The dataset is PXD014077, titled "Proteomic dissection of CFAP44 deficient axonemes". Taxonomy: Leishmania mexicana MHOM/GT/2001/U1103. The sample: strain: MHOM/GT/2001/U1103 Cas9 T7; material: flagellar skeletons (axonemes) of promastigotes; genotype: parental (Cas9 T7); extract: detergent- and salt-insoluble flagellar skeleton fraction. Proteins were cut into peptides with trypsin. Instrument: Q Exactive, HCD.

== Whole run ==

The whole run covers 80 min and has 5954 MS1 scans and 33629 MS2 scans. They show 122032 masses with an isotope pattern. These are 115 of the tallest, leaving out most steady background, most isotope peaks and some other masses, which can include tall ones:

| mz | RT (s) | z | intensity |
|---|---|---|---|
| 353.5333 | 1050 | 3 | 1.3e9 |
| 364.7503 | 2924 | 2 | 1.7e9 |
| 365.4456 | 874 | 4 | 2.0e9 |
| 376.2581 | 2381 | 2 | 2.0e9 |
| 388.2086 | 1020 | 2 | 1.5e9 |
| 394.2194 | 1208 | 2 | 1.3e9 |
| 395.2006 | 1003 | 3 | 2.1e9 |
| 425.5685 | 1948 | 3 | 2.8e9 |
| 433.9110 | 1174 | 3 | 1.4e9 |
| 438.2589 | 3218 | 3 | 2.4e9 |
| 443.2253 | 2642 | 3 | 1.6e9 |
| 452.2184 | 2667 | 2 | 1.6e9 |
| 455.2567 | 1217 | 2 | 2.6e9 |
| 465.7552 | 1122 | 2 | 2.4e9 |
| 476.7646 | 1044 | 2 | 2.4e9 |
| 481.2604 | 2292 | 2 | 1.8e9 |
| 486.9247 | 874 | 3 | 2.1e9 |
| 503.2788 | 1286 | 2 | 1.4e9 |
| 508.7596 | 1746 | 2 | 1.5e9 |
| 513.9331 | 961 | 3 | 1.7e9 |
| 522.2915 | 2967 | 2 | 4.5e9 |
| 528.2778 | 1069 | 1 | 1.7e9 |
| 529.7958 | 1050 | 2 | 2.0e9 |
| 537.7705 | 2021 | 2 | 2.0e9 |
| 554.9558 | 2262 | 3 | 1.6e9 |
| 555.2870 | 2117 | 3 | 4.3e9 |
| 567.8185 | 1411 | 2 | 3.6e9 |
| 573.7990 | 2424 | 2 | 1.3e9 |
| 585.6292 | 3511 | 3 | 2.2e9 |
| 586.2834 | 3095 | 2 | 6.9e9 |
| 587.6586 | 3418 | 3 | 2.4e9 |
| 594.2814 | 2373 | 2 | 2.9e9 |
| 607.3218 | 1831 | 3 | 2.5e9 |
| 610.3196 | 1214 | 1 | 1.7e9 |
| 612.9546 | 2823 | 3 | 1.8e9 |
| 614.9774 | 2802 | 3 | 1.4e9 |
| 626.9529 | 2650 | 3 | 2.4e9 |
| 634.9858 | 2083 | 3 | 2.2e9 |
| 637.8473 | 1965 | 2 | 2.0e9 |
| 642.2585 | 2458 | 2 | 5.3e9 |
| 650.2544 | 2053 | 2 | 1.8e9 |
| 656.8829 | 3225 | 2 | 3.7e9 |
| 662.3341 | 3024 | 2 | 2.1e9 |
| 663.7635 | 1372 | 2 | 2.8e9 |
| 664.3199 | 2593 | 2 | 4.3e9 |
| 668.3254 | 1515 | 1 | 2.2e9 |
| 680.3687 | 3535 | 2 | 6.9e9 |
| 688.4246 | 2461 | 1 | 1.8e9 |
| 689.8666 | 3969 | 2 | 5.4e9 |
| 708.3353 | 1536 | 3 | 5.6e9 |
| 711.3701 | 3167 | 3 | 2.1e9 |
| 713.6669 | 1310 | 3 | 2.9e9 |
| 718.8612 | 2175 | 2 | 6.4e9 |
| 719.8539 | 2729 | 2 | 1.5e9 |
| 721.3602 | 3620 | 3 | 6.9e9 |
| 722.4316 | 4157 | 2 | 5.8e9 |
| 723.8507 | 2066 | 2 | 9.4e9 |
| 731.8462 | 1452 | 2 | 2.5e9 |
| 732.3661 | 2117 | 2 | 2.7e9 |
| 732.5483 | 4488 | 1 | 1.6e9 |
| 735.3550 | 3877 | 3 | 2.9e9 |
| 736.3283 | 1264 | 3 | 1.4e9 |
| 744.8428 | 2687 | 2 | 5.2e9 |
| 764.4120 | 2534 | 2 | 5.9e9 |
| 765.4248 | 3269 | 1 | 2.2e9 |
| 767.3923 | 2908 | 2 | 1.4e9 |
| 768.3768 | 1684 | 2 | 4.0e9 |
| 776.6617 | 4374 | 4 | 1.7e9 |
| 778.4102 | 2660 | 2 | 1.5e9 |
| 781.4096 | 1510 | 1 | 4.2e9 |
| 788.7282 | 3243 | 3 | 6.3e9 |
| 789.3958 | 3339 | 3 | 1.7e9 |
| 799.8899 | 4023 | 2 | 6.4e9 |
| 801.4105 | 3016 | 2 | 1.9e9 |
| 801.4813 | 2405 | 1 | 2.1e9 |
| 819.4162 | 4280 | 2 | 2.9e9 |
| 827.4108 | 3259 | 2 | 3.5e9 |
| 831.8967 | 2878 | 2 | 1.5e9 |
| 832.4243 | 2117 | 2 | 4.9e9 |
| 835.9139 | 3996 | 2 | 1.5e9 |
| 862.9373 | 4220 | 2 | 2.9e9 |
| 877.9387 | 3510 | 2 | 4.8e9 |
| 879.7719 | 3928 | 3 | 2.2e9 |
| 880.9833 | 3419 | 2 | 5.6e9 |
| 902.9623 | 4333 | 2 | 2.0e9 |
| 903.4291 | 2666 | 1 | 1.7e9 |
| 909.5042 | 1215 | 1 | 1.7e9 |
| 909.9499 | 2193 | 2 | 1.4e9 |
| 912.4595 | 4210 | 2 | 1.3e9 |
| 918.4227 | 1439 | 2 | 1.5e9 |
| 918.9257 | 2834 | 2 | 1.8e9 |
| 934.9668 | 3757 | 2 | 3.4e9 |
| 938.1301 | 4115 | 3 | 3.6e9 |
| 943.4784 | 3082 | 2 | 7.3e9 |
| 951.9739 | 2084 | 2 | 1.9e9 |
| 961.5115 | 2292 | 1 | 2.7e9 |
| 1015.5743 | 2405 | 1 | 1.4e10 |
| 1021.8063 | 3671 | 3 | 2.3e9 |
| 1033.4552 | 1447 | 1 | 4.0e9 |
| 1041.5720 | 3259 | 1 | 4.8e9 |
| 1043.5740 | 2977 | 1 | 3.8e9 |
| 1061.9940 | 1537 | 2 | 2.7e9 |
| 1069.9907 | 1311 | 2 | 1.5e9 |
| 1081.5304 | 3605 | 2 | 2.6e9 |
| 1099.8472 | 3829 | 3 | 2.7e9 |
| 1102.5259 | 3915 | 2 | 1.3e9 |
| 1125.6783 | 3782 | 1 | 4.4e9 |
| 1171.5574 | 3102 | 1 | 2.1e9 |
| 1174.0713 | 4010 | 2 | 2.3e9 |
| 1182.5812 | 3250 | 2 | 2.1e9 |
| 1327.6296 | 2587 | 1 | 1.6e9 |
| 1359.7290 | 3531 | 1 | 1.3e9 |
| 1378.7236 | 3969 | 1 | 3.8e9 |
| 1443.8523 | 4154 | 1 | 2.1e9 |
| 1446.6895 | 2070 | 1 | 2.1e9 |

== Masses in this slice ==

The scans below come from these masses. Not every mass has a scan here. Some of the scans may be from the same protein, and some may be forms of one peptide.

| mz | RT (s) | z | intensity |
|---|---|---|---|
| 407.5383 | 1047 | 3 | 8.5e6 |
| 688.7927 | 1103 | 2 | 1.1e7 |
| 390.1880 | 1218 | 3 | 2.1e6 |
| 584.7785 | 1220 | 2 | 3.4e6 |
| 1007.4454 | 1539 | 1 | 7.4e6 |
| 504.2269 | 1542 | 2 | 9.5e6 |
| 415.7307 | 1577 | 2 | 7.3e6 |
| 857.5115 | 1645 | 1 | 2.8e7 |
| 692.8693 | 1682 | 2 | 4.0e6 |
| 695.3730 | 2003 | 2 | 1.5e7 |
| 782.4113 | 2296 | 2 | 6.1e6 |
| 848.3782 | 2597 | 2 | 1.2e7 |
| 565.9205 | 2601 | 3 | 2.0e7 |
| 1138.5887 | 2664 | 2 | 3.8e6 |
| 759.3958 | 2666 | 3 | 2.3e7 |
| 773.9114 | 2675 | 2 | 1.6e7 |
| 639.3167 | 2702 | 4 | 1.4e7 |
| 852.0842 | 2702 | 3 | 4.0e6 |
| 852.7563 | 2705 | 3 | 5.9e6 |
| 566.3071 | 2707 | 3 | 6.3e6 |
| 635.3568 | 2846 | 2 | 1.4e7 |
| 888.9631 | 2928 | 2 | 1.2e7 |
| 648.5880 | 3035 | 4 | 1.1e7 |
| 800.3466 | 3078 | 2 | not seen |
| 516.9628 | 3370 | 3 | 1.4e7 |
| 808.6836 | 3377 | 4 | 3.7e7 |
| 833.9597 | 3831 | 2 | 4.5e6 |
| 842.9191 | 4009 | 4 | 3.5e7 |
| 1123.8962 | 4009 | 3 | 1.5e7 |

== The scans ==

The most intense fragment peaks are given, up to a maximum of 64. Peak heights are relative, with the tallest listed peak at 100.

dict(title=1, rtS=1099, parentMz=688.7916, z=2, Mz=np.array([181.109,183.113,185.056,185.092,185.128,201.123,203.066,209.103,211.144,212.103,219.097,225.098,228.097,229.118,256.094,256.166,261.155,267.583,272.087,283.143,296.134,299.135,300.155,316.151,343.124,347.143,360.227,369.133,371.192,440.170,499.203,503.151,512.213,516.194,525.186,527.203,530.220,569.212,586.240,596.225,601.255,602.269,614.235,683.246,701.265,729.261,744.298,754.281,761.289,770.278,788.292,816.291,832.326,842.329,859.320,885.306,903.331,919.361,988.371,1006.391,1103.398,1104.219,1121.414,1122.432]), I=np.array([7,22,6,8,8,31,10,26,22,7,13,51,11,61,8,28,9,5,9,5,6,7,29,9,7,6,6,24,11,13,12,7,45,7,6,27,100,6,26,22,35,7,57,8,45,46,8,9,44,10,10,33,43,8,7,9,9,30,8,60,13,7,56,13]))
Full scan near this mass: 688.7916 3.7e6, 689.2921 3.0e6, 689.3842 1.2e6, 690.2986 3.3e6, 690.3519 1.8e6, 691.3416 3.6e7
Plausible peptides: {"AALDSSAC[Carbamidomethyl]AHSSAE": "99%"}
Protein: Acetyl-CoA carboxylase (LMXM_30_2970, E9B297)
Assigned peaks: 219.097 is y2, 256.166 is b3, 296.134 is internal AHS, 300.155 is internal ALD, 316.151 is internal LDS, 369.133 is internal C[Carbamidomethyl]AH, 371.192 is b4, 440.170 is internal AC[Carbamidomethyl]AH, 512.213 is y5-18, 530.220 is y5, 601.255 is y6, 761.289 is y7, 832.326 is y8, 919.361 is y9, 988.371 is y10-18, 1006.391 is y10, 1103.398 is y11-18, 1121.414 is y11

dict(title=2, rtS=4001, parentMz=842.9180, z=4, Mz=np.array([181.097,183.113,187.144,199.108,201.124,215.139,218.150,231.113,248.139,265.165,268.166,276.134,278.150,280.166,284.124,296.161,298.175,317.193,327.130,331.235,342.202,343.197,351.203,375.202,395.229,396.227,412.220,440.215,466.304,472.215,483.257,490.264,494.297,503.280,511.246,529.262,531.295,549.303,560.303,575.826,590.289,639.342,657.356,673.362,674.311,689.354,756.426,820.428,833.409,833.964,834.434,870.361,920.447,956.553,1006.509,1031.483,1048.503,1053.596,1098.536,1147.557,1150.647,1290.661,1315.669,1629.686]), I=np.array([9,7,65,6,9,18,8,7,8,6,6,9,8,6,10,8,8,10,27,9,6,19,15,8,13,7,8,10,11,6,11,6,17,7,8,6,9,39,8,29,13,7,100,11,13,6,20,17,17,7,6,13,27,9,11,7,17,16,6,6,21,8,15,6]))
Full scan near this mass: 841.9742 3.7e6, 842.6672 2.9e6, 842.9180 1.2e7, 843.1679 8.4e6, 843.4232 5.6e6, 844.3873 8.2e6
Plausible peptides: {"KFDPADPADPTSTSSFITQAGQVWFPDSARK isolated at M+1": "60%"}
Protein: Acetyl-CoA carboxylase (LMXM_30_2970, E9B297), if the peptide is right
Assigned peaks: 673.362 is y6, 674.311 is b6, 820.428 is y7, 1006.509 is y8, 1031.483 is y29^3+, 1098.536 is y20-17^2+, 1290.661 is y11

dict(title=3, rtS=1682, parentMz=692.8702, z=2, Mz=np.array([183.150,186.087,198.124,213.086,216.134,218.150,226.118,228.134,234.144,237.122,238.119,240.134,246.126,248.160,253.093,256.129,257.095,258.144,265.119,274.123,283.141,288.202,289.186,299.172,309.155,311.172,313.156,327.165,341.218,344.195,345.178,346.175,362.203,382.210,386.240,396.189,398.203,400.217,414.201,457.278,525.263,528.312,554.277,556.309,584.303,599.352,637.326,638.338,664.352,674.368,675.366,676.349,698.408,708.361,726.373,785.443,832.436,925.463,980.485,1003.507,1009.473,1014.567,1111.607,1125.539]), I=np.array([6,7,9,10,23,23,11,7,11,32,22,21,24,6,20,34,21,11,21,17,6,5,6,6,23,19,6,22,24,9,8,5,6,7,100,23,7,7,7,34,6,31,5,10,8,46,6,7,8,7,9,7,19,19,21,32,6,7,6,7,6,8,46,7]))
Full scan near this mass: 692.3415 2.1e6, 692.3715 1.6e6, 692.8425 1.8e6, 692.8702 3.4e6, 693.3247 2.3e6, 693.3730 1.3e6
Plausible peptides: {"LC[Carbamidomethyl]PGTASVAAAPAAK": "99%"}
Protein: Uncharacterized protein (LMXM_09_0110, E9AML3)
Assigned peaks: 218.150 is y2, 238.119 is internal PGT-18, 240.134 is internal AAP, 246.126 is a2, 256.129 is internal PGT, 258.144 is internal ASV, 274.123 is b2, 289.186 is y3, 311.172 is internal AAAP, 327.165 is internal PGTA, 386.240 is y4, 414.201 is internal PGTAS, 457.278 is y5, 528.312 is y6, 556.309 is y13^2+, 599.352 is y7, 698.408 is y8, 785.443 is y9, 1014.567 is y12, 1111.607 is y13

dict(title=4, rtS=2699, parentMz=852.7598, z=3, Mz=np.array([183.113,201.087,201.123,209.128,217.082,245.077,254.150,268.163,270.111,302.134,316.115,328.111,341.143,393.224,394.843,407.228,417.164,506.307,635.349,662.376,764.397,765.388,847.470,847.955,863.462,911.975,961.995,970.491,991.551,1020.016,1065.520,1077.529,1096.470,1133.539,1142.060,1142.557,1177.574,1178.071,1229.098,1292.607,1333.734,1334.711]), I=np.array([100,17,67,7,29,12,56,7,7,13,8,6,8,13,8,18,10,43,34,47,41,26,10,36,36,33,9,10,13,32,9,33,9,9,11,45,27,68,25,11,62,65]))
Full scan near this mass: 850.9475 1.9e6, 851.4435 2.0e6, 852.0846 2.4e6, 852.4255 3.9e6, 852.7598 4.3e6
Plausible peptides: {"VTAEDTDEGFRPTSGKVEEIAFR isolated at M+2": "99%"}
Protein: Acetyl-CoA carboxylase (LMXM_30_2970, E9B297)
Assigned peaks: 183.113 is b2-18, 201.087 is internal AE, 201.123 is b2, 217.082 is internal DT, 245.077 is internal ED, 254.150 is b3-18, 302.134 is internal TAE, 316.115 is internal AED, 393.224 is y3, 417.164 is internal TAED, 506.307 is y4, 635.349 is y5, 764.397 is y6, 847.470 is y15^2+, 863.462 is y7, 911.975 is y16^2+, 991.551 is y8, 1020.016 is y18^2+, 1077.529 is y19^2+, 1133.539 is y20-17^2+, 1142.060 is y20^2+, 1142.557 is y20^2+ isotope, 1177.574 is y21^2+, 1178.071 is y21^2+ isotope, 1333.734 is y12

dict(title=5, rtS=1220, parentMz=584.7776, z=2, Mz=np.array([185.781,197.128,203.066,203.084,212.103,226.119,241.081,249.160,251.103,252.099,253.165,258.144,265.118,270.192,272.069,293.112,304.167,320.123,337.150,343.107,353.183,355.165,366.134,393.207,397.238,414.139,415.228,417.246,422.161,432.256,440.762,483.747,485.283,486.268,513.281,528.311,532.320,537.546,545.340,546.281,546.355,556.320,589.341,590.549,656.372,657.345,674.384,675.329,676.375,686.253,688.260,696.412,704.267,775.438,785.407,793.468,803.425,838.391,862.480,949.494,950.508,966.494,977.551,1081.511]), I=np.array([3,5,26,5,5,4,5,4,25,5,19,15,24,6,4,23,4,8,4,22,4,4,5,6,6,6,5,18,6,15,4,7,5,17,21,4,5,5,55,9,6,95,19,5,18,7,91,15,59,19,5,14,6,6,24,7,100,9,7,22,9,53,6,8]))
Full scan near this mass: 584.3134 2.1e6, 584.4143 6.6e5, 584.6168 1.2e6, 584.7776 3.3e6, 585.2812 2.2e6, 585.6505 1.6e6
Plausible peptides: {"SDYEELREK": "99%"}
Protein: Acetyl-CoA carboxylase (LMXM_30_2970, E9B297)
Assigned peaks: 203.066 is b2, 258.144 is y2-18, 265.118 is internal YE-28, 270.192 is internal LR, 293.112 is internal YE, 393.207 is y6-18^2+, 415.228 is y3-17, 432.256 is y3, 483.747 is y7^2+, 528.311 is y4-17, 545.340 is y4, 656.372 is y5-18, 674.384 is y5, 785.407 is y6-18, 803.425 is y6, 966.494 is y7, 1081.511 is y8

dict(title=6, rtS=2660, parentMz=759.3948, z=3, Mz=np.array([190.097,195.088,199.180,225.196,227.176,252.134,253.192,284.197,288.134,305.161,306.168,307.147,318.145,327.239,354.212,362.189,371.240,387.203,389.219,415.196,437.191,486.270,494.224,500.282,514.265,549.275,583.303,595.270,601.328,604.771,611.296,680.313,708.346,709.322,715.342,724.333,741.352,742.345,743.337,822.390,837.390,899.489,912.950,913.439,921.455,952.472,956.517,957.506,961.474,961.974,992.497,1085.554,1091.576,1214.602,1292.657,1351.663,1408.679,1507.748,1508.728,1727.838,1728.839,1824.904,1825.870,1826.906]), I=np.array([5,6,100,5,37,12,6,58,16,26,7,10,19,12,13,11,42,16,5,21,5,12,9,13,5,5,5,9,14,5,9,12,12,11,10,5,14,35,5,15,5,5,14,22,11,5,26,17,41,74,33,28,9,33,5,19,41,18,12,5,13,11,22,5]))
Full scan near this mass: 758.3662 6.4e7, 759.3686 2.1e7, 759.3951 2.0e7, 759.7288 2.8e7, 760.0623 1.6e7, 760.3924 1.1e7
Plausible peptides: {"LIGAPPGYVGHEEGGQLTEPVR": "99%"}
Protein: ATP-dependent Clp protease subunit, heat shock protein 100 (HSP100) (LMXM_08_29_1270, E9ALU6)
Assigned peaks: 195.088 is internal GH, 199.180 is a2, 227.176 is b2, 252.134 is internal PPG, 284.197 is b3, 318.145 is internal PGY, 354.212 is y3-17, 371.240 is y3, 415.196 is internal PPGY, 500.282 is y4, 514.265 is internal PPGYV, 601.328 is y5, 611.296 is internal PGYVGH, 899.489 is y8, 912.950 is y17^2+, 952.472 is y18-18^2+, 956.517 is y9, 961.474 is y18^2+, 961.974 is y18^2+ isotope, 1085.554 is y10, 1214.602 is y11, 1351.663 is y12, 1408.679 is y13, 1507.748 is y14, 1727.838 is y16, 1824.904 is y17

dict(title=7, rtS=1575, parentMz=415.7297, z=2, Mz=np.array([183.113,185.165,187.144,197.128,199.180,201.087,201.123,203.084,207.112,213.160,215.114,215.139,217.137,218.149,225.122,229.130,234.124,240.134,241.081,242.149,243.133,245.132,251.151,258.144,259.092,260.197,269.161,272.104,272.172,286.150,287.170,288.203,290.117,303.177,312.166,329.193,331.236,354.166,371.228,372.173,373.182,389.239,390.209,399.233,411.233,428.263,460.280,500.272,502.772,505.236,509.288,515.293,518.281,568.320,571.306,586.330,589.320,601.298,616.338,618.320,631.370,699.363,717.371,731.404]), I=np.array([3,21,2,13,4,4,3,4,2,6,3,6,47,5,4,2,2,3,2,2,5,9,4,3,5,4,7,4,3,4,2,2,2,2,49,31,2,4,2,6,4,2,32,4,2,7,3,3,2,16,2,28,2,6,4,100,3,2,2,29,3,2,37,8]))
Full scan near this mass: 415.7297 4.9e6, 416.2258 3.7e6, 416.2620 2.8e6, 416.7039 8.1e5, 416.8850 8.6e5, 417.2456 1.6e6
Plausible peptides: {"IMASVPGR": "99%"}
Protein: Acetyl-CoA carboxylase (LMXM_30_2970, E9B297)
Assigned peaks: 197.128 is internal VP, 203.084 is internal MA, 215.114 is y2-17, 217.137 is a2, 240.134 is internal ASV-18, 245.132 is b2, 258.144 is internal ASV, 272.104 is internal MAS-18, 290.117 is internal MAS, 312.166 is y3-17, 329.193 is y3, 411.233 is y4-17, 428.263 is y4, 515.293 is y5, 568.320 is y6-18, 586.330 is y6, 699.363 is y7-18, 717.371 is y7

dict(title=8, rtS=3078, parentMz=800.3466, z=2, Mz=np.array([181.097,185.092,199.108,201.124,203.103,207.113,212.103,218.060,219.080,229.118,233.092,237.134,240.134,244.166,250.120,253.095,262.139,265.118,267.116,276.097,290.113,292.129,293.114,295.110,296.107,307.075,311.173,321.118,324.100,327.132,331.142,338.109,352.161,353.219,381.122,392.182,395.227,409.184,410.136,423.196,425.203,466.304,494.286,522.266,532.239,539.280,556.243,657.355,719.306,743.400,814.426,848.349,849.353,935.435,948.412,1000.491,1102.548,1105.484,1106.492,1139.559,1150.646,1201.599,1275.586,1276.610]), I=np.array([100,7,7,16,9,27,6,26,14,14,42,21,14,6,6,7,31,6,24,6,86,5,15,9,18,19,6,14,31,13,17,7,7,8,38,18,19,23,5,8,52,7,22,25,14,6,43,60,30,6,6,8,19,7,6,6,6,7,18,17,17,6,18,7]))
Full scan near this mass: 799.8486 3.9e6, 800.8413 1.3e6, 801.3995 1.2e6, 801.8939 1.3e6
Plausible peptides: {"YC[Carbamidomethyl]GLGTVEYMYDK isolated at M+1": "99%"}
Protein: Acetyl-CoA carboxylase (LMXM_30_2970, E9B297)
Assigned peaks: 262.139 is y2, 296.107 is a2, 324.100 is b2, 331.142 is internal C[Carbamidomethyl]GL, 381.122 is b3, 392.182 is internal VEY, 410.136 is internal MYD, 425.203 is y3, 556.243 is y4, 719.306 is y5, 848.349 is y6, 849.353 is y6 isotope, 1105.484 is y9, 1106.492 is y9 isotope, 1275.586 is y11

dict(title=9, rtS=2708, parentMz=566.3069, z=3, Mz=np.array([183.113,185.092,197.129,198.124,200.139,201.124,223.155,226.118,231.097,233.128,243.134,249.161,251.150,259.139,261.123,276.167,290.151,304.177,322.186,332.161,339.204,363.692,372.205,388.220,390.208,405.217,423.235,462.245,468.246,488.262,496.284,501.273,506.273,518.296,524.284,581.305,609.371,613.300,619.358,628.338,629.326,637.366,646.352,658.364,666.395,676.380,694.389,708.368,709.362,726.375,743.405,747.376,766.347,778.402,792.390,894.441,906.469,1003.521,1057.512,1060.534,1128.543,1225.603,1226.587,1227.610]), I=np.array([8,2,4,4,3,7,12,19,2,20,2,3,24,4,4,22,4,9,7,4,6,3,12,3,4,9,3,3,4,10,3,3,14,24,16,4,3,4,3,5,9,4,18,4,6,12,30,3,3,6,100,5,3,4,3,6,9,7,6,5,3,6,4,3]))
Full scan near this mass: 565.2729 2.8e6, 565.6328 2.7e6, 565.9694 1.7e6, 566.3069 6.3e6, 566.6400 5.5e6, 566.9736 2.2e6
Plausible peptides: {"HLATTLGPYPQLETR": "99%"}
Protein: Acetyl-CoA carboxylase (LMXM_30_2970, E9B297)
Assigned peaks: 198.124 is internal PQ-28, 223.155 is a2, 226.118 is internal PQ, 231.097 is internal ET, 233.128 is internal PY-28, 243.134 is internal LE, 251.150 is b2, 259.139 is y2-17, 261.123 is internal PY, 276.167 is y2, 304.177 is b3-18, 322.186 is b3, 339.204 is internal PQL, 363.692 is y6-17^2+, 372.205 is y6^2+, 423.235 is b4, 468.246 is internal PQLE, 506.273 is b5-18, 518.296 is y4, 524.284 is b5, 581.305 is b11-18^2+, 609.371 is a6, 619.358 is b6-18, 628.338 is y5-18, 629.326 is y5-17, 637.366 is b6, 646.352 is y5, 666.395 is a7, 676.380 is b7-18, 694.389 is b7, 726.375 is y6-17, 743.405 is y6, 906.469 is y7, 1003.521 is y8, 1060.534 is y9

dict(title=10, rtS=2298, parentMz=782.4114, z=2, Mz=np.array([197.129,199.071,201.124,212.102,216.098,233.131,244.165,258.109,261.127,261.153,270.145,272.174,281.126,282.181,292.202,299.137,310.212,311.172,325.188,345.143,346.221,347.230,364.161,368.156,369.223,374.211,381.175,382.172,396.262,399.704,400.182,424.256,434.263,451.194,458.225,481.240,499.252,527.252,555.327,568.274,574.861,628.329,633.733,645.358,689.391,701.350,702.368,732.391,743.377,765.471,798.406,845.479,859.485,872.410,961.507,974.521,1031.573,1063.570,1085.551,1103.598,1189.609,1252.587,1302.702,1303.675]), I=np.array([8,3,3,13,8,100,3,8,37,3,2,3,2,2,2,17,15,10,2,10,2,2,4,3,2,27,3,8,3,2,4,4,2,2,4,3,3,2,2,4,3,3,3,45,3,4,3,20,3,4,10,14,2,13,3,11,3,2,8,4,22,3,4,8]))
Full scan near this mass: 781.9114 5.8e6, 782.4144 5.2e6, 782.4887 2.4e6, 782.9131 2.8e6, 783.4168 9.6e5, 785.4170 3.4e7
Plausible peptides: {"M[Oxidation]IISQELSPNSTVK isolated at M+1": "99%"}
Protein: ATP-dependent Clp protease subunit, heat shock protein 100 (HSP100) (LMXM_08_29_1270, E9ALU6)
Assigned peaks: 197.129 is b2-64, 201.124 is internal IS, 212.102 is internal PN, 216.098 is internal SQ, 233.131 is a2, 258.109 is internal QE, 261.127 is b2, 281.126 is internal SPN-18, 299.137 is internal SPN, 310.212 is b3-64, 345.143 is internal SQE, 346.221 is a3, 347.230 is y3, 374.211 is b3, 400.182 is internal PNST, 434.263 is y4, 458.225 is internal ISQE, 499.252 is internal PNSTV, 628.329 is y6-17, 645.358 is y6, 732.391 is y7, 845.479 is y8, 974.521 is y9, 1085.551 is y10-17, 1189.609 is y11, 1302.702 is y12

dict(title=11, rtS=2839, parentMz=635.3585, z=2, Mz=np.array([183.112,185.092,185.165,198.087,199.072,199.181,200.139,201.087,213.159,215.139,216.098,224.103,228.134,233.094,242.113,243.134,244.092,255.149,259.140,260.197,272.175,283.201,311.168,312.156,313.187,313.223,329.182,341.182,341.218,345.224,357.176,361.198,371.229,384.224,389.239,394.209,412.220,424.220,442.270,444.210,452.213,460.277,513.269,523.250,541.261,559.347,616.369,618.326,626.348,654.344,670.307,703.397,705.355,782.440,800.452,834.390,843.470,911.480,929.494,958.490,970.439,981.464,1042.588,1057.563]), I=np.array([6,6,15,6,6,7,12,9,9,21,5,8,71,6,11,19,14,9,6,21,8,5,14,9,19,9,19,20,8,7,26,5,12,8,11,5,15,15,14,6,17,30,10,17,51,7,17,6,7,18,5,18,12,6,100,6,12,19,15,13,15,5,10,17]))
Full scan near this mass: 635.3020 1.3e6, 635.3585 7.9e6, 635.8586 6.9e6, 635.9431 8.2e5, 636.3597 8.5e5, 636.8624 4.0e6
Plausible peptides: {"GGILEPSGVAEIK": "99%"}
Protein: Acetyl-CoA carboxylase (LMXM_30_2970, E9B297)
Assigned peaks: 185.092 is internal PS, 200.139 is a3, 201.087 is internal AE, 215.139 is internal LE-28, 224.103 is internal PSG-18, 228.134 is b3, 242.113 is internal PSG, 243.134 is internal LE, 260.197 is y2, 313.223 is a4, 341.182 is internal PSGV, 341.218 is b4, 357.176 is internal GVAE, 371.229 is y3-18, 389.239 is y3, 412.220 is internal PSGVA, 442.270 is y4-18, 460.277 is y4, 541.261 is internal PSGVAE, 559.347 is y5, 616.369 is y6, 626.348 is precursor-18^2+, 654.344 is b7, 703.397 is y7, 782.440 is y8-18, 800.452 is y8, 911.480 is y9-18, 929.494 is y9, 1042.588 is y10

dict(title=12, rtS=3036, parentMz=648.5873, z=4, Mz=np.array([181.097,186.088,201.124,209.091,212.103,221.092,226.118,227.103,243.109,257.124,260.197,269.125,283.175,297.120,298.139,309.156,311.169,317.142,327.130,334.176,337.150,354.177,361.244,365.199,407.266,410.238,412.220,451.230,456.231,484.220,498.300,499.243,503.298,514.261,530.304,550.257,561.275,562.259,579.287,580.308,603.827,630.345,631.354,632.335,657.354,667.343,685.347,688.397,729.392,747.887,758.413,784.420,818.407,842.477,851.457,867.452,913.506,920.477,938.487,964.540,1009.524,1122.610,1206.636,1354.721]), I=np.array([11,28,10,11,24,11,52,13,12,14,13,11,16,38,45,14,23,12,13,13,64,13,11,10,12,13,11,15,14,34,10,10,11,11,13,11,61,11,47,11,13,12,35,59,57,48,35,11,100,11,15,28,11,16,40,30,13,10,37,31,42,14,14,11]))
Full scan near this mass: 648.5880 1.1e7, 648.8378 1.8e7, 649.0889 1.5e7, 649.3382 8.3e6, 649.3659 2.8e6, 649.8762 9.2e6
Plausible peptides: {"VPGGVTSSVQGGAAATELAAHTMHTLK": "90%"}
Protein: Uncharacterized protein (LMXM_32_2150, E9B453)
Assigned peaks: 186.088 is internal GGA, 212.103 is internal PGG, 243.109 is internal QGG, 257.124 is internal GGAA, 260.197 is y2, 283.175 is a4, 311.169 is b4, 361.244 is y3, 410.238 is b5, 412.220 is internal PGGVT, 498.300 is y4, 580.308 is b7-18, 657.354 is a8, 667.343 is b8-18, 685.347 is b8, 747.887 is y14^2+, 784.420 is b9, 867.452 is y7, 920.477 is y8-18, 938.487 is y8, 1009.524 is y9, 1122.610 is y10
Looks chimeric with: YGILYNASVVAK (2+), giving 221.092 is b2, 334.176 is b3, 688.397 is y7, 851.457 is y8, 964.540 is y9

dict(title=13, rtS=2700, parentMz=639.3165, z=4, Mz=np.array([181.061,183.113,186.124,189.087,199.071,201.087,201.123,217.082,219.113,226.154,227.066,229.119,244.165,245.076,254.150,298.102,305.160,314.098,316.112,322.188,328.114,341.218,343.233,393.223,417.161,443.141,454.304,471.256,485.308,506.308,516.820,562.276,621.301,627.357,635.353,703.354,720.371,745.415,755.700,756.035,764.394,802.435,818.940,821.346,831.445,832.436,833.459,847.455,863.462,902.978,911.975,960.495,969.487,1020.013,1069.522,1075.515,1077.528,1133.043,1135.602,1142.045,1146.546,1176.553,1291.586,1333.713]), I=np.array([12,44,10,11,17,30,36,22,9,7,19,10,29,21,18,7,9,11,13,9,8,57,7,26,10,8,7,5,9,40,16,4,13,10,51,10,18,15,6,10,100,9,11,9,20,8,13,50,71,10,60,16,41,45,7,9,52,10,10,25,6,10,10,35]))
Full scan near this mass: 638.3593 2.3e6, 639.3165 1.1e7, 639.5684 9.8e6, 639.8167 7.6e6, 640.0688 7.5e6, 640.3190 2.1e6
Plausible peptides: {"VTAEDTDEGFRPTSGKVEEIAFR": "99%"}
Protein: Acetyl-CoA carboxylase (LMXM_30_2970, E9B297)
Assigned peaks: 183.113 is b2-18, 186.124 is internal GK, 189.087 is internal TS, 199.071 is internal DT-18, 201.087 is internal AE, 201.123 is b2, 217.082 is internal DT, 219.113 is internal AF, 227.066 is internal ED-18, 229.119 is internal VE, 244.165 is a3, 245.076 is internal ED, 254.150 is b3-18, 298.102 is internal AED-18, 305.160 is y2-17, 316.112 is internal AED, 322.188 is y2, 393.223 is y3, 417.161 is internal TAED, 471.256 is internal PTSGK, 506.308 is y4, 635.353 is y5, 745.415 is y13^2+, 764.394 is y6, 818.940 is y14^2+, 847.455 is y15^2+, 863.462 is y7, 902.978 is y16-18^2+, 911.975 is y16^2+, 960.495 is y17-18^2+, 969.487 is y17^2+, 1020.013 is y18^2+, 1077.528 is y19^2+, 1133.043 is y20-18^2+, 1135.602 is y10, 1142.045 is y20^2+, 1333.713 is y12

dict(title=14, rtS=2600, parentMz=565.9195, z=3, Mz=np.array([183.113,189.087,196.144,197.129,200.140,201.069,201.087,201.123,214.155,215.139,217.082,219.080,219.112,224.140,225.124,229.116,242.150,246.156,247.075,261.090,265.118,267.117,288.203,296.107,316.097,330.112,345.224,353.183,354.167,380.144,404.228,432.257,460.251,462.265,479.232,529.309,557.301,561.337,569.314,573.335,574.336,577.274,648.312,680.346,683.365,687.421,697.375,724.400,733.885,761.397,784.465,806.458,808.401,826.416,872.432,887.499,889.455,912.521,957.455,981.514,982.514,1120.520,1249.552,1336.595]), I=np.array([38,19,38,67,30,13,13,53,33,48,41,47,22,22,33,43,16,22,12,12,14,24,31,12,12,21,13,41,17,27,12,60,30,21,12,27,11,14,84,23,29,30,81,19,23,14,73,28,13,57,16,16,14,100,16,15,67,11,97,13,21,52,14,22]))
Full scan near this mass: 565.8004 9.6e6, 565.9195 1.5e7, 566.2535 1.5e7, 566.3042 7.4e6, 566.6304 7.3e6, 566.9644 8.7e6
Plausible peptides: {"LDMSEYMEQHSVAR": "99%"}
Protein: ATP-dependent Clp protease subunit, heat shock protein 100 (HSP100) (LMXM_08_29_1270, E9ALU6)
Assigned peaks: 201.123 is a2, 229.116 is b2, 246.156 is y2, 345.224 is y3, 380.144 is internal SEY, 432.257 is y4, 479.232 is y8^2+, 569.314 is y5, 680.346 is y6-17, 697.375 is y6, 808.401 is y7-18, 826.416 is y7, 957.455 is y8, 1120.520 is y9, 1249.552 is y10, 1336.595 is y11

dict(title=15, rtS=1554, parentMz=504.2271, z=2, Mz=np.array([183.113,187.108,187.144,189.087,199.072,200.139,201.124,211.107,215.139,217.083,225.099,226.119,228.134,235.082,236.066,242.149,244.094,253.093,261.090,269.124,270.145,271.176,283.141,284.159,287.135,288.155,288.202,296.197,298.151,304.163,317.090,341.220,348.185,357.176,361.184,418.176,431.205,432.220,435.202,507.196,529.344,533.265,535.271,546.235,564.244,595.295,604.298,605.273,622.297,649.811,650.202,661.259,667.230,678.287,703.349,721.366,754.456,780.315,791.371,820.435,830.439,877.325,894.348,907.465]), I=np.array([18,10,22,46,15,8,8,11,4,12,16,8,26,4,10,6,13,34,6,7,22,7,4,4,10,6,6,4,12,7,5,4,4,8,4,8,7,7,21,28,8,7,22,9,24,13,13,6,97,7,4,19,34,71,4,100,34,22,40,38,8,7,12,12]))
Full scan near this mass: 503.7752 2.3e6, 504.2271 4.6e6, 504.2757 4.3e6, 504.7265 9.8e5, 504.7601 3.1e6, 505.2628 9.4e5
Plausible peptides: {"DTLNEMER": "90%"}
Assigned peaks: 189.087 is a2, 199.072 is b2-18, 217.083 is b2, 287.135 is y2-17, 304.163 is y2, 357.176 is internal LNE, 418.176 is y3-17, 435.202 is y3, 546.235 is y4-18, 564.244 is y4, 661.259 is y5-17, 678.287 is y5, 791.371 is y6
Looks chimeric with: TSVVSSC[Carbamidomethyl]LR (2+), giving 288.155 is b3, 288.202 is y2, 622.297 is y5, 721.366 is y6, 820.435 is y7, 907.465 is y8

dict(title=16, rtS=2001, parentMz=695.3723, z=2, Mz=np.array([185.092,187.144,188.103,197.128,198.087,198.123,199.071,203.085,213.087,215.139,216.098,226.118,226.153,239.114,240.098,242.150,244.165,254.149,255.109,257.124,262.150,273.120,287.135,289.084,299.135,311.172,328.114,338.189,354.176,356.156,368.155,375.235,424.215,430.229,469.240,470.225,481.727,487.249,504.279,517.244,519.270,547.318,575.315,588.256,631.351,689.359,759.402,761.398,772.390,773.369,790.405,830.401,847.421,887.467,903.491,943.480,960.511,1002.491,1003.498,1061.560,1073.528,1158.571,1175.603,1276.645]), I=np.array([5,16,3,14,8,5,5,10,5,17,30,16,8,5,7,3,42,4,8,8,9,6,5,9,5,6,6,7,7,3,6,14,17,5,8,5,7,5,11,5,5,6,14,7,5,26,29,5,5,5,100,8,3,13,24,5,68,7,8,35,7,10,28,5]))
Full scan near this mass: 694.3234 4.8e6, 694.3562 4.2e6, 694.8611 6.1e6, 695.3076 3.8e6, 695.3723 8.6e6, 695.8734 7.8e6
Plausible peptides: {"LTNTGITNAELSR": "99%"}
Protein: Cysteine-leucine rich protein (LMXM_33_0550, E9B4M4)
Assigned peaks: 187.144 is a2, 188.103 is internal TN-28, 197.128 is b2-18, 198.087 is internal TN-18, 215.139 is b2, 216.098 is internal TN, 255.109 is internal NTG-18, 262.150 is y2, 273.120 is internal NTG, 287.135 is internal TNA, 311.172 is b3-18, 375.235 is y3, 430.229 is b4, 469.240 is b5-18, 470.225 is b5-17, 487.249 is b5, 504.279 is y4, 575.315 is y5, 689.359 is y6, 772.390 is y7-18, 790.405 is y7, 903.491 is y8, 943.480 is y9-17, 960.511 is y9, 1061.560 is y10, 1158.571 is y11-17, 1175.603 is y11, 1276.645 is y12
Looks chimeric with: AMLADGAGAAAVSQR (2+), giving 203.085 is b2, 631.351 is y6, 887.467 is y10, 1002.491 is y11, 1073.528 is y12

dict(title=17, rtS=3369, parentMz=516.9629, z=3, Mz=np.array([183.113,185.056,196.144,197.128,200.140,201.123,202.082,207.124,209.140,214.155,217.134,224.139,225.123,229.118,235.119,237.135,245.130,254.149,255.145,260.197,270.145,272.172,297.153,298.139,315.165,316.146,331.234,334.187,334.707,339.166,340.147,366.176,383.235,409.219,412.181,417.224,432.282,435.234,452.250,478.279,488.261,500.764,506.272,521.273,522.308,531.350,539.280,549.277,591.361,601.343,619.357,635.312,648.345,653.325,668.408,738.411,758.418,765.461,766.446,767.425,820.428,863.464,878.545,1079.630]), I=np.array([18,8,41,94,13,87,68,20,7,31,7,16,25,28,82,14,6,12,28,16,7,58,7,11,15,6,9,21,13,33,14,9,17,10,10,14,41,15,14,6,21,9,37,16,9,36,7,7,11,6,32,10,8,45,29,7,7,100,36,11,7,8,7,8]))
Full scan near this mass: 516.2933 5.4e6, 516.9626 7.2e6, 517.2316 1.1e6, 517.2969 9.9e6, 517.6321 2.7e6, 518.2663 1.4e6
Plausible peptides: {"QLDLSNLPHVTALK": "99%"}
Protein: Cysteine-leucine rich protein (LMXM_33_0550, E9B4M4)
Assigned peaks: 214.155 is a2, 224.139 is b2-18, 225.123 is b2-17, 260.197 is y2, 297.153 is internal LSN-18, 315.165 is internal LSN, 331.234 is y3, 334.187 is internal PHV, 334.707 is y6^2+, 339.166 is b3-18, 340.147 is b3-17, 383.235 is y7^2+, 409.219 is internal HVTA, 432.282 is y4, 435.234 is internal PHVT, 452.250 is b4-18, 500.764 is b9-18^2+, 506.272 is internal PHVTA, 531.350 is y5, 539.280 is b5-18, 619.357 is internal PHVTAL, 653.325 is b6-18, 668.408 is y6, 765.461 is y7, 863.464 is b8-18, 878.545 is y8

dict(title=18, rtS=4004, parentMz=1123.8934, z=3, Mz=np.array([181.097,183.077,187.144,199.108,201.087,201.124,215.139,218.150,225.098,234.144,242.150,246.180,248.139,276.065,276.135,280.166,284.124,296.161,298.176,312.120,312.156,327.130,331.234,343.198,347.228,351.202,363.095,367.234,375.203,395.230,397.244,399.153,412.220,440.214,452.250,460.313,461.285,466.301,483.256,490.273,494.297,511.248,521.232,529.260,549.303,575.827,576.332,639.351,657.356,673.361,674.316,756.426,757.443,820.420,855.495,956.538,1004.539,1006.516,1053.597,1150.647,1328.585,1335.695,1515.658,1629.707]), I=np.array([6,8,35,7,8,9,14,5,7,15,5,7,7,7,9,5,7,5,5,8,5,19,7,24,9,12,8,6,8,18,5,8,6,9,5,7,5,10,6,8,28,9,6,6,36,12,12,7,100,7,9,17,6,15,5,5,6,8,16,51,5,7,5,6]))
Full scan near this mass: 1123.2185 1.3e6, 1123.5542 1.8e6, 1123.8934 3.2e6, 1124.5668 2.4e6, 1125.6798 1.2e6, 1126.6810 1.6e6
Plausible peptides: {"KFDPADPADPTSTSSFITQAGQVWFPDSARK isolated at M+2": "55%"}
Protein: Acetyl-CoA carboxylase (LMXM_30_2970, E9B297), if the peptide is right
Assigned peaks: 461.285 is y4, 673.361 is y6, 674.316 is b6, 1006.516 is y8

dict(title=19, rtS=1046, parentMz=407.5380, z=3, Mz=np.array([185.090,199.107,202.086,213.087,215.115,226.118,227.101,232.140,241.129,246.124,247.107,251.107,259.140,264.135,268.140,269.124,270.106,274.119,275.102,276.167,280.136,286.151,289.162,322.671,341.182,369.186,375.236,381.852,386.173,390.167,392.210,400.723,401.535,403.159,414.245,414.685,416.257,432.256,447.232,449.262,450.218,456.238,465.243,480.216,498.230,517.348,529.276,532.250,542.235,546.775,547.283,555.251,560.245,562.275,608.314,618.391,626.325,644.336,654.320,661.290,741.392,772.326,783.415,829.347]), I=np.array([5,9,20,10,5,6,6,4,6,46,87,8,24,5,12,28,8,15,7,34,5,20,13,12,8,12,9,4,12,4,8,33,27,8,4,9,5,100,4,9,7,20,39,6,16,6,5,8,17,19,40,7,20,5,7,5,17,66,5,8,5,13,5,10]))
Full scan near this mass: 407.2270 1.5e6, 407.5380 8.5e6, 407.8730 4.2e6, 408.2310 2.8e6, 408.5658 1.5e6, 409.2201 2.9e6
Plausible peptides: {"QYERPDGVTR": "99%"}
Protein: Acetyl-CoA carboxylase (LMXM_30_2970, E9B297)
Assigned peaks: 185.090 is internal PD-28, 213.087 is internal PD, 259.140 is y2-17, 264.135 is a2, 268.140 is internal ER-18, 274.119 is b2-18, 275.102 is b2-17, 276.167 is y2, 280.136 is b4-18^2+, 286.151 is internal ER, 322.671 is y6^2+, 369.186 is internal RPD, 375.236 is y3, 386.173 is b6-18^2+, 392.210 is y7-17^2+, 400.723 is y7^2+, 401.535 is precursor-18^3+, 403.159 is b3-18, 414.245 is y4-18, 414.685 is b7-18^2+, 432.256 is y4, 456.238 is y8-18^2+, 465.243 is y8^2+, 498.230 is internal ERPD, 529.276 is y5-18, 546.775 is y9^2+, 547.283 is y5, 560.245 is b4-17, 626.325 is y6-18, 644.336 is y6, 772.326 is b6-17, 783.415 is y7-17, 829.347 is b7-17

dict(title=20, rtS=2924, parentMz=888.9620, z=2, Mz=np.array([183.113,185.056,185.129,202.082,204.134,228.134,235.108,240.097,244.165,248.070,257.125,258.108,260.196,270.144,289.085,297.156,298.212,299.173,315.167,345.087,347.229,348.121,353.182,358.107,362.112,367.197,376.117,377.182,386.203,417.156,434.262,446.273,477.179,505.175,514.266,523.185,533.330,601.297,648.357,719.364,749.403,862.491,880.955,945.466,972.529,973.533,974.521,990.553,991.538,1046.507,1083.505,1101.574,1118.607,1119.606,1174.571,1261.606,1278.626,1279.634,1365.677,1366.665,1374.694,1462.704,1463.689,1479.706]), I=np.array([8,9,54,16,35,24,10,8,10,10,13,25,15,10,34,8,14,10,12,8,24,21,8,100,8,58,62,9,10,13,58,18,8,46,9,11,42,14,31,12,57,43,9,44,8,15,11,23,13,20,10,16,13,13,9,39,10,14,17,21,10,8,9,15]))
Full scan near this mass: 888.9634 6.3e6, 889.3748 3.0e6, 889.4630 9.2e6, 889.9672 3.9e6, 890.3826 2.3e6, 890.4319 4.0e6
Plausible peptides: {"LAINSC[Carbamidomethyl]QQLTDVSSLK": "99%"}
Protein: Cysteine-leucine rich protein (LMXM_33_0550, E9B4M4)
Assigned peaks: 185.129 is b2, 260.196 is y2, 297.156 is internal INS-18, 298.212 is b3, 299.173 is internal AIN, 315.167 is internal INS, 347.229 is y3, 362.112 is internal NSC[Carbamidomethyl], 386.203 is internal AINS, 417.156 is internal C[Carbamidomethyl]QQ, 434.262 is y4, 533.330 is y5, 648.357 is y6, 749.403 is y7, 862.491 is y8, 972.529 is y9-18, 973.533 is y9-17, 990.553 is y9, 1101.574 is y10-17, 1118.607 is y10, 1119.606 is y10 isotope, 1261.606 is y11-17, 1278.626 is y11, 1279.634 is y11 isotope, 1365.677 is y12, 1479.706 is y13
Looks chimeric with: AADFLSQTPEGTDALSR (2+), giving 258.108 is b3, 446.273 is y4, 719.364 is y7, 945.466 is y9, 1046.507 is y10, 1174.571 is y11, 1374.694 is y13

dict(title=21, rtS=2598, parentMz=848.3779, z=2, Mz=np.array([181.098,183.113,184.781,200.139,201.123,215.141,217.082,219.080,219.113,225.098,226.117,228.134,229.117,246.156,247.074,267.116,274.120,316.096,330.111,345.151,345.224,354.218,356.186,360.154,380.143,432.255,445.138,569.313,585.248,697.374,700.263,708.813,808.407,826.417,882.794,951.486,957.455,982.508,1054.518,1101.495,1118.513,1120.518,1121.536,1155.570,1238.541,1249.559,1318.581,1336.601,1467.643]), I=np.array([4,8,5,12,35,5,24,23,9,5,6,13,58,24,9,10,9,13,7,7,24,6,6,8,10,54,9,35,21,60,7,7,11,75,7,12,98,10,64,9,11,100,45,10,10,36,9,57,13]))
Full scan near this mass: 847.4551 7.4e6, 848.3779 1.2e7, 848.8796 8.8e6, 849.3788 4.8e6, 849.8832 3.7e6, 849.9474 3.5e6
Same neutral mass as scan 14, in a different charge state and at about the same time. Recurring here: scan 14's y4, y5, y6, y7, y8, y9, y10 and y11.
Plausible peptides: {"LDMSEYMEQHSVAR": "99%"}
Protein: ATP-dependent Clp protease subunit, heat shock protein 100 (HSP100) (LMXM_08_29_1270, E9ALU6)
Assigned peaks: 201.123 is a2, 217.082 is internal SE, 219.080 is internal MS, 225.098 is internal HS, 229.117 is b2, 246.156 is y2, 247.074 is internal DM, 345.224 is y3, 360.154 is b3, 380.143 is internal SEY, 432.255 is y4, 569.313 is y5, 697.374 is y6, 808.407 is y7-18, 826.417 is y7, 957.455 is y8, 1120.518 is y9, 1249.559 is y10, 1318.581 is y11-18, 1336.601 is y11, 1467.643 is y12

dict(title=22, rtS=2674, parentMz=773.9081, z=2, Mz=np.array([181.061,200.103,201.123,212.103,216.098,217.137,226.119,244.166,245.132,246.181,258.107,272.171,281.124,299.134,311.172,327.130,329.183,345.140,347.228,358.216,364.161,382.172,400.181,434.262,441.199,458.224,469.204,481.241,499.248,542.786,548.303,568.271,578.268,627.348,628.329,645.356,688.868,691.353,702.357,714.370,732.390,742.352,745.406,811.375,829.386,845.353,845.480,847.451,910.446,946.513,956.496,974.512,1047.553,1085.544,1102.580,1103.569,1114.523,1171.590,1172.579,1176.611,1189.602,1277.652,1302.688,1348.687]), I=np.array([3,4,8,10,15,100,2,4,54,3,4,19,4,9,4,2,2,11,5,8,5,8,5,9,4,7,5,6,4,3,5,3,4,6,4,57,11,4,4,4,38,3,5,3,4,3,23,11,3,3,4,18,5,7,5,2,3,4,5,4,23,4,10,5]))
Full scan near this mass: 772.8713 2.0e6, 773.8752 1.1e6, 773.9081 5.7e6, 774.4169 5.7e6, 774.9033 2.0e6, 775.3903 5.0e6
Plausible peptides: {"MIISQELSPNSTVK": "99%"}
Protein: ATP-dependent Clp protease subunit, heat shock protein 100 (HSP100) (LMXM_08_29_1270, E9ALU6)
Assigned peaks: 201.123 is internal IS, 212.103 is internal PN, 216.098 is internal SQ, 217.137 is a2, 245.132 is b2, 246.181 is y2, 258.107 is internal QE, 281.124 is internal SPN-18, 299.134 is internal SPN, 311.172 is internal ISQ-18, 327.130 is internal SQE-18, 329.183 is internal ISQ, 345.140 is internal SQE, 347.228 is y3, 358.216 is b3, 400.181 is internal PNST, 434.262 is y4, 458.224 is internal ISQE, 499.248 is internal PNSTV, 542.786 is y10-18^2+, 548.303 is y5, 627.348 is y6-18, 628.329 is y6-17, 645.356 is y6, 702.357 is b6, 714.370 is y7-18, 732.390 is y7, 845.480 is y8, 956.496 is y9-18, 974.512 is y9, 1085.544 is y10-17, 1102.580 is y10, 1171.590 is y11-18, 1172.579 is y11-17, 1189.602 is y11, 1302.688 is y12

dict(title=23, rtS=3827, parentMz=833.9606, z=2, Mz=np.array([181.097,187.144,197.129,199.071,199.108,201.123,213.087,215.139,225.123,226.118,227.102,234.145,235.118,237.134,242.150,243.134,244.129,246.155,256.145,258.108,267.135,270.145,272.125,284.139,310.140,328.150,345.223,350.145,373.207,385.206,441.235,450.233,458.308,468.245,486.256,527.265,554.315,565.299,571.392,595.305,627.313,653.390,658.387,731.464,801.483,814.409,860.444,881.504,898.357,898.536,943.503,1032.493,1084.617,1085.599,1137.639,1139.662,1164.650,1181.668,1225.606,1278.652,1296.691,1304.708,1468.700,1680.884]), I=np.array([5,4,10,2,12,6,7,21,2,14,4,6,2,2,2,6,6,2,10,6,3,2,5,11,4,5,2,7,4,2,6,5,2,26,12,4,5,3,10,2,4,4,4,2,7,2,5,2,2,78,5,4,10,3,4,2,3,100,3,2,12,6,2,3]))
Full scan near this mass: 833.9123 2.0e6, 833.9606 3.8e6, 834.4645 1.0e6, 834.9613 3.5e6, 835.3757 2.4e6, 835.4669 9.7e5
Plausible peptides: {"EIKDPWPTELLVAR": "99%"}
Protein: Acetyl-CoA carboxylase (LMXM_30_2970, E9B297)
Assigned peaks: 181.097 is internal PT-18, 199.108 is internal PT, 213.087 is internal DP, 215.139 is a2, 225.123 is b2-18, 243.134 is b2, 244.129 is internal KD, 246.155 is y2, 256.145 is internal PW-28, 284.139 is internal PW, 310.140 is internal PTE-18, 328.150 is internal PTE, 345.223 is y3, 441.235 is internal PTEL, 458.308 is y4, 468.245 is b4-18, 486.256 is b4, 527.265 is internal KDPW, 554.315 is internal PTELL, 565.299 is b5-18, 571.392 is y5, 653.390 is internal PTELLV, 801.483 is y7, 881.504 is y8-17, 898.536 is y8, 1084.617 is y9, 1164.650 is y10-17, 1181.668 is y10, 1296.691 is y11

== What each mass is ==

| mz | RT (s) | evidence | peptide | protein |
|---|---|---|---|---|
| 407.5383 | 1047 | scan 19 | QYERPDGVTR | Acetyl-CoA carboxylase (E9B297) |
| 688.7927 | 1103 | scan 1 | AALDSSAC[Carbamidomethyl]AHSSAE | Acetyl-CoA carboxylase (E9B297) |
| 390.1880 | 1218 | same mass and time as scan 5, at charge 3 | SDYEELREK | Acetyl-CoA carboxylase (E9B297) |
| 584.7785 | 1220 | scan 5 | SDYEELREK | Acetyl-CoA carboxylase (E9B297) |
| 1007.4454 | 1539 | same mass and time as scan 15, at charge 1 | DTLNEMER | - |
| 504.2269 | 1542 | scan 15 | DTLNEMER | - |
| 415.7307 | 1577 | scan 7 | IMASVPGR | Acetyl-CoA carboxylase (E9B297) |
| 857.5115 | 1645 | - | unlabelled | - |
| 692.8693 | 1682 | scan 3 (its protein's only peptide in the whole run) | LC[Carbamidomethyl]PGTASVAAAPAAK | Uncharacterized protein (E9AML3) (rests on one peptide) |
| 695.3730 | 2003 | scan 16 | LTNTGITNAELSR | Cysteine-leucine rich protein (E9B4M4) |
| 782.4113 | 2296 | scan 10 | M[Oxidation]IISQELSPNSTVK isolated at M+1 | ATP-dependent Clp protease subunit, heat shock protein 100 (HSP100) (E9ALU6) |
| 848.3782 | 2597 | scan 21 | LDMSEYMEQHSVAR | ATP-dependent Clp protease subunit, heat shock protein 100 (HSP100) (E9ALU6) |
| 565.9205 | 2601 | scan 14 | LDMSEYMEQHSVAR | ATP-dependent Clp protease subunit, heat shock protein 100 (HSP100) (E9ALU6) |
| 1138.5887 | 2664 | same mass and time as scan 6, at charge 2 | LIGAPPGYVGHEEGGQLTEPVR | ATP-dependent Clp protease subunit, heat shock protein 100 (HSP100) (E9ALU6) |
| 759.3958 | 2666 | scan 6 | LIGAPPGYVGHEEGGQLTEPVR | ATP-dependent Clp protease subunit, heat shock protein 100 (HSP100) (E9ALU6) |
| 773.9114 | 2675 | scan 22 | MIISQELSPNSTVK | ATP-dependent Clp protease subunit, heat shock protein 100 (HSP100) (E9ALU6) |
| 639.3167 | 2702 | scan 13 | VTAEDTDEGFRPTSGKVEEIAFR | Acetyl-CoA carboxylase (E9B297) |
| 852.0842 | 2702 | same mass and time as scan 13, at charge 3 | VTAEDTDEGFRPTSGKVEEIAFR | Acetyl-CoA carboxylase (E9B297) |
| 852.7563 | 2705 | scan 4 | VTAEDTDEGFRPTSGKVEEIAFR isolated at M+2 | Acetyl-CoA carboxylase (E9B297) |
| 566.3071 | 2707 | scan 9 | HLATTLGPYPQLETR | Acetyl-CoA carboxylase (E9B297) |
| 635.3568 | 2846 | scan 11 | GGILEPSGVAEIK | Acetyl-CoA carboxylase (E9B297) |
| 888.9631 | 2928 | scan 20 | LAINSC[Carbamidomethyl]QQLTDVSSLK | Cysteine-leucine rich protein (E9B4M4) |
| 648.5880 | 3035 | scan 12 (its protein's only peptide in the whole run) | VPGGVTSSVQGGAAATELAAHTMHTLK | Uncharacterized protein (E9B453) (rests on one peptide) |
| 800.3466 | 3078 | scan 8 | YC[Carbamidomethyl]GLGTVEYMYDK isolated at M+1 | Acetyl-CoA carboxylase (E9B297) |
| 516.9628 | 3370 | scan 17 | QLDLSNLPHVTALK | Cysteine-leucine rich protein (E9B4M4) |
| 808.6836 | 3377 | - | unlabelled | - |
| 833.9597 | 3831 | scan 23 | EIKDPWPTELLVAR | Acetyl-CoA carboxylase (E9B297) |
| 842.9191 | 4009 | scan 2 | KFDPADPADPTSTSSFITQAGQVWFPDSARK isolated at M+1 (uncertain) | Acetyl-CoA carboxylase (E9B297), if the peptide is right |
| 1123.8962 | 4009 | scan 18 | KFDPADPADPTSTSSFITQAGQVWFPDSARK isolated at M+2 (uncertain) | Acetyl-CoA carboxylase (E9B297), if the peptide is right |

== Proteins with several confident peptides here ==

- Scans 1, 4, 5, 7, 8, 9, 11, 13, 19 and 23: 9 peptides of Acetyl-CoA carboxylase (LMXM_30_2970, E9B297). These scans cover residues 324-336, 417-439, 664-671, 741-764, 1402-1416, 1591-1599, 1953-1965 and 2154-2167 of its 2167 residues. Scans 2 and 18 may belong here too.
- Scans 6, 10, 14, 21 and 22: 3 peptides of ATP-dependent Clp protease subunit, heat shock protein 100 (HSP100) (LMXM_08_29_1270, E9ALU6). These scans cover residues 632-667 and 833-846 of its 865 residues.
- Scans 16, 17 and 20: 3 peptides of Cysteine-leucine rich protein (LMXM_33_0550, E9B4M4). These scans cover residues 381-396, 440-453 and 511-523 of its 627 residues.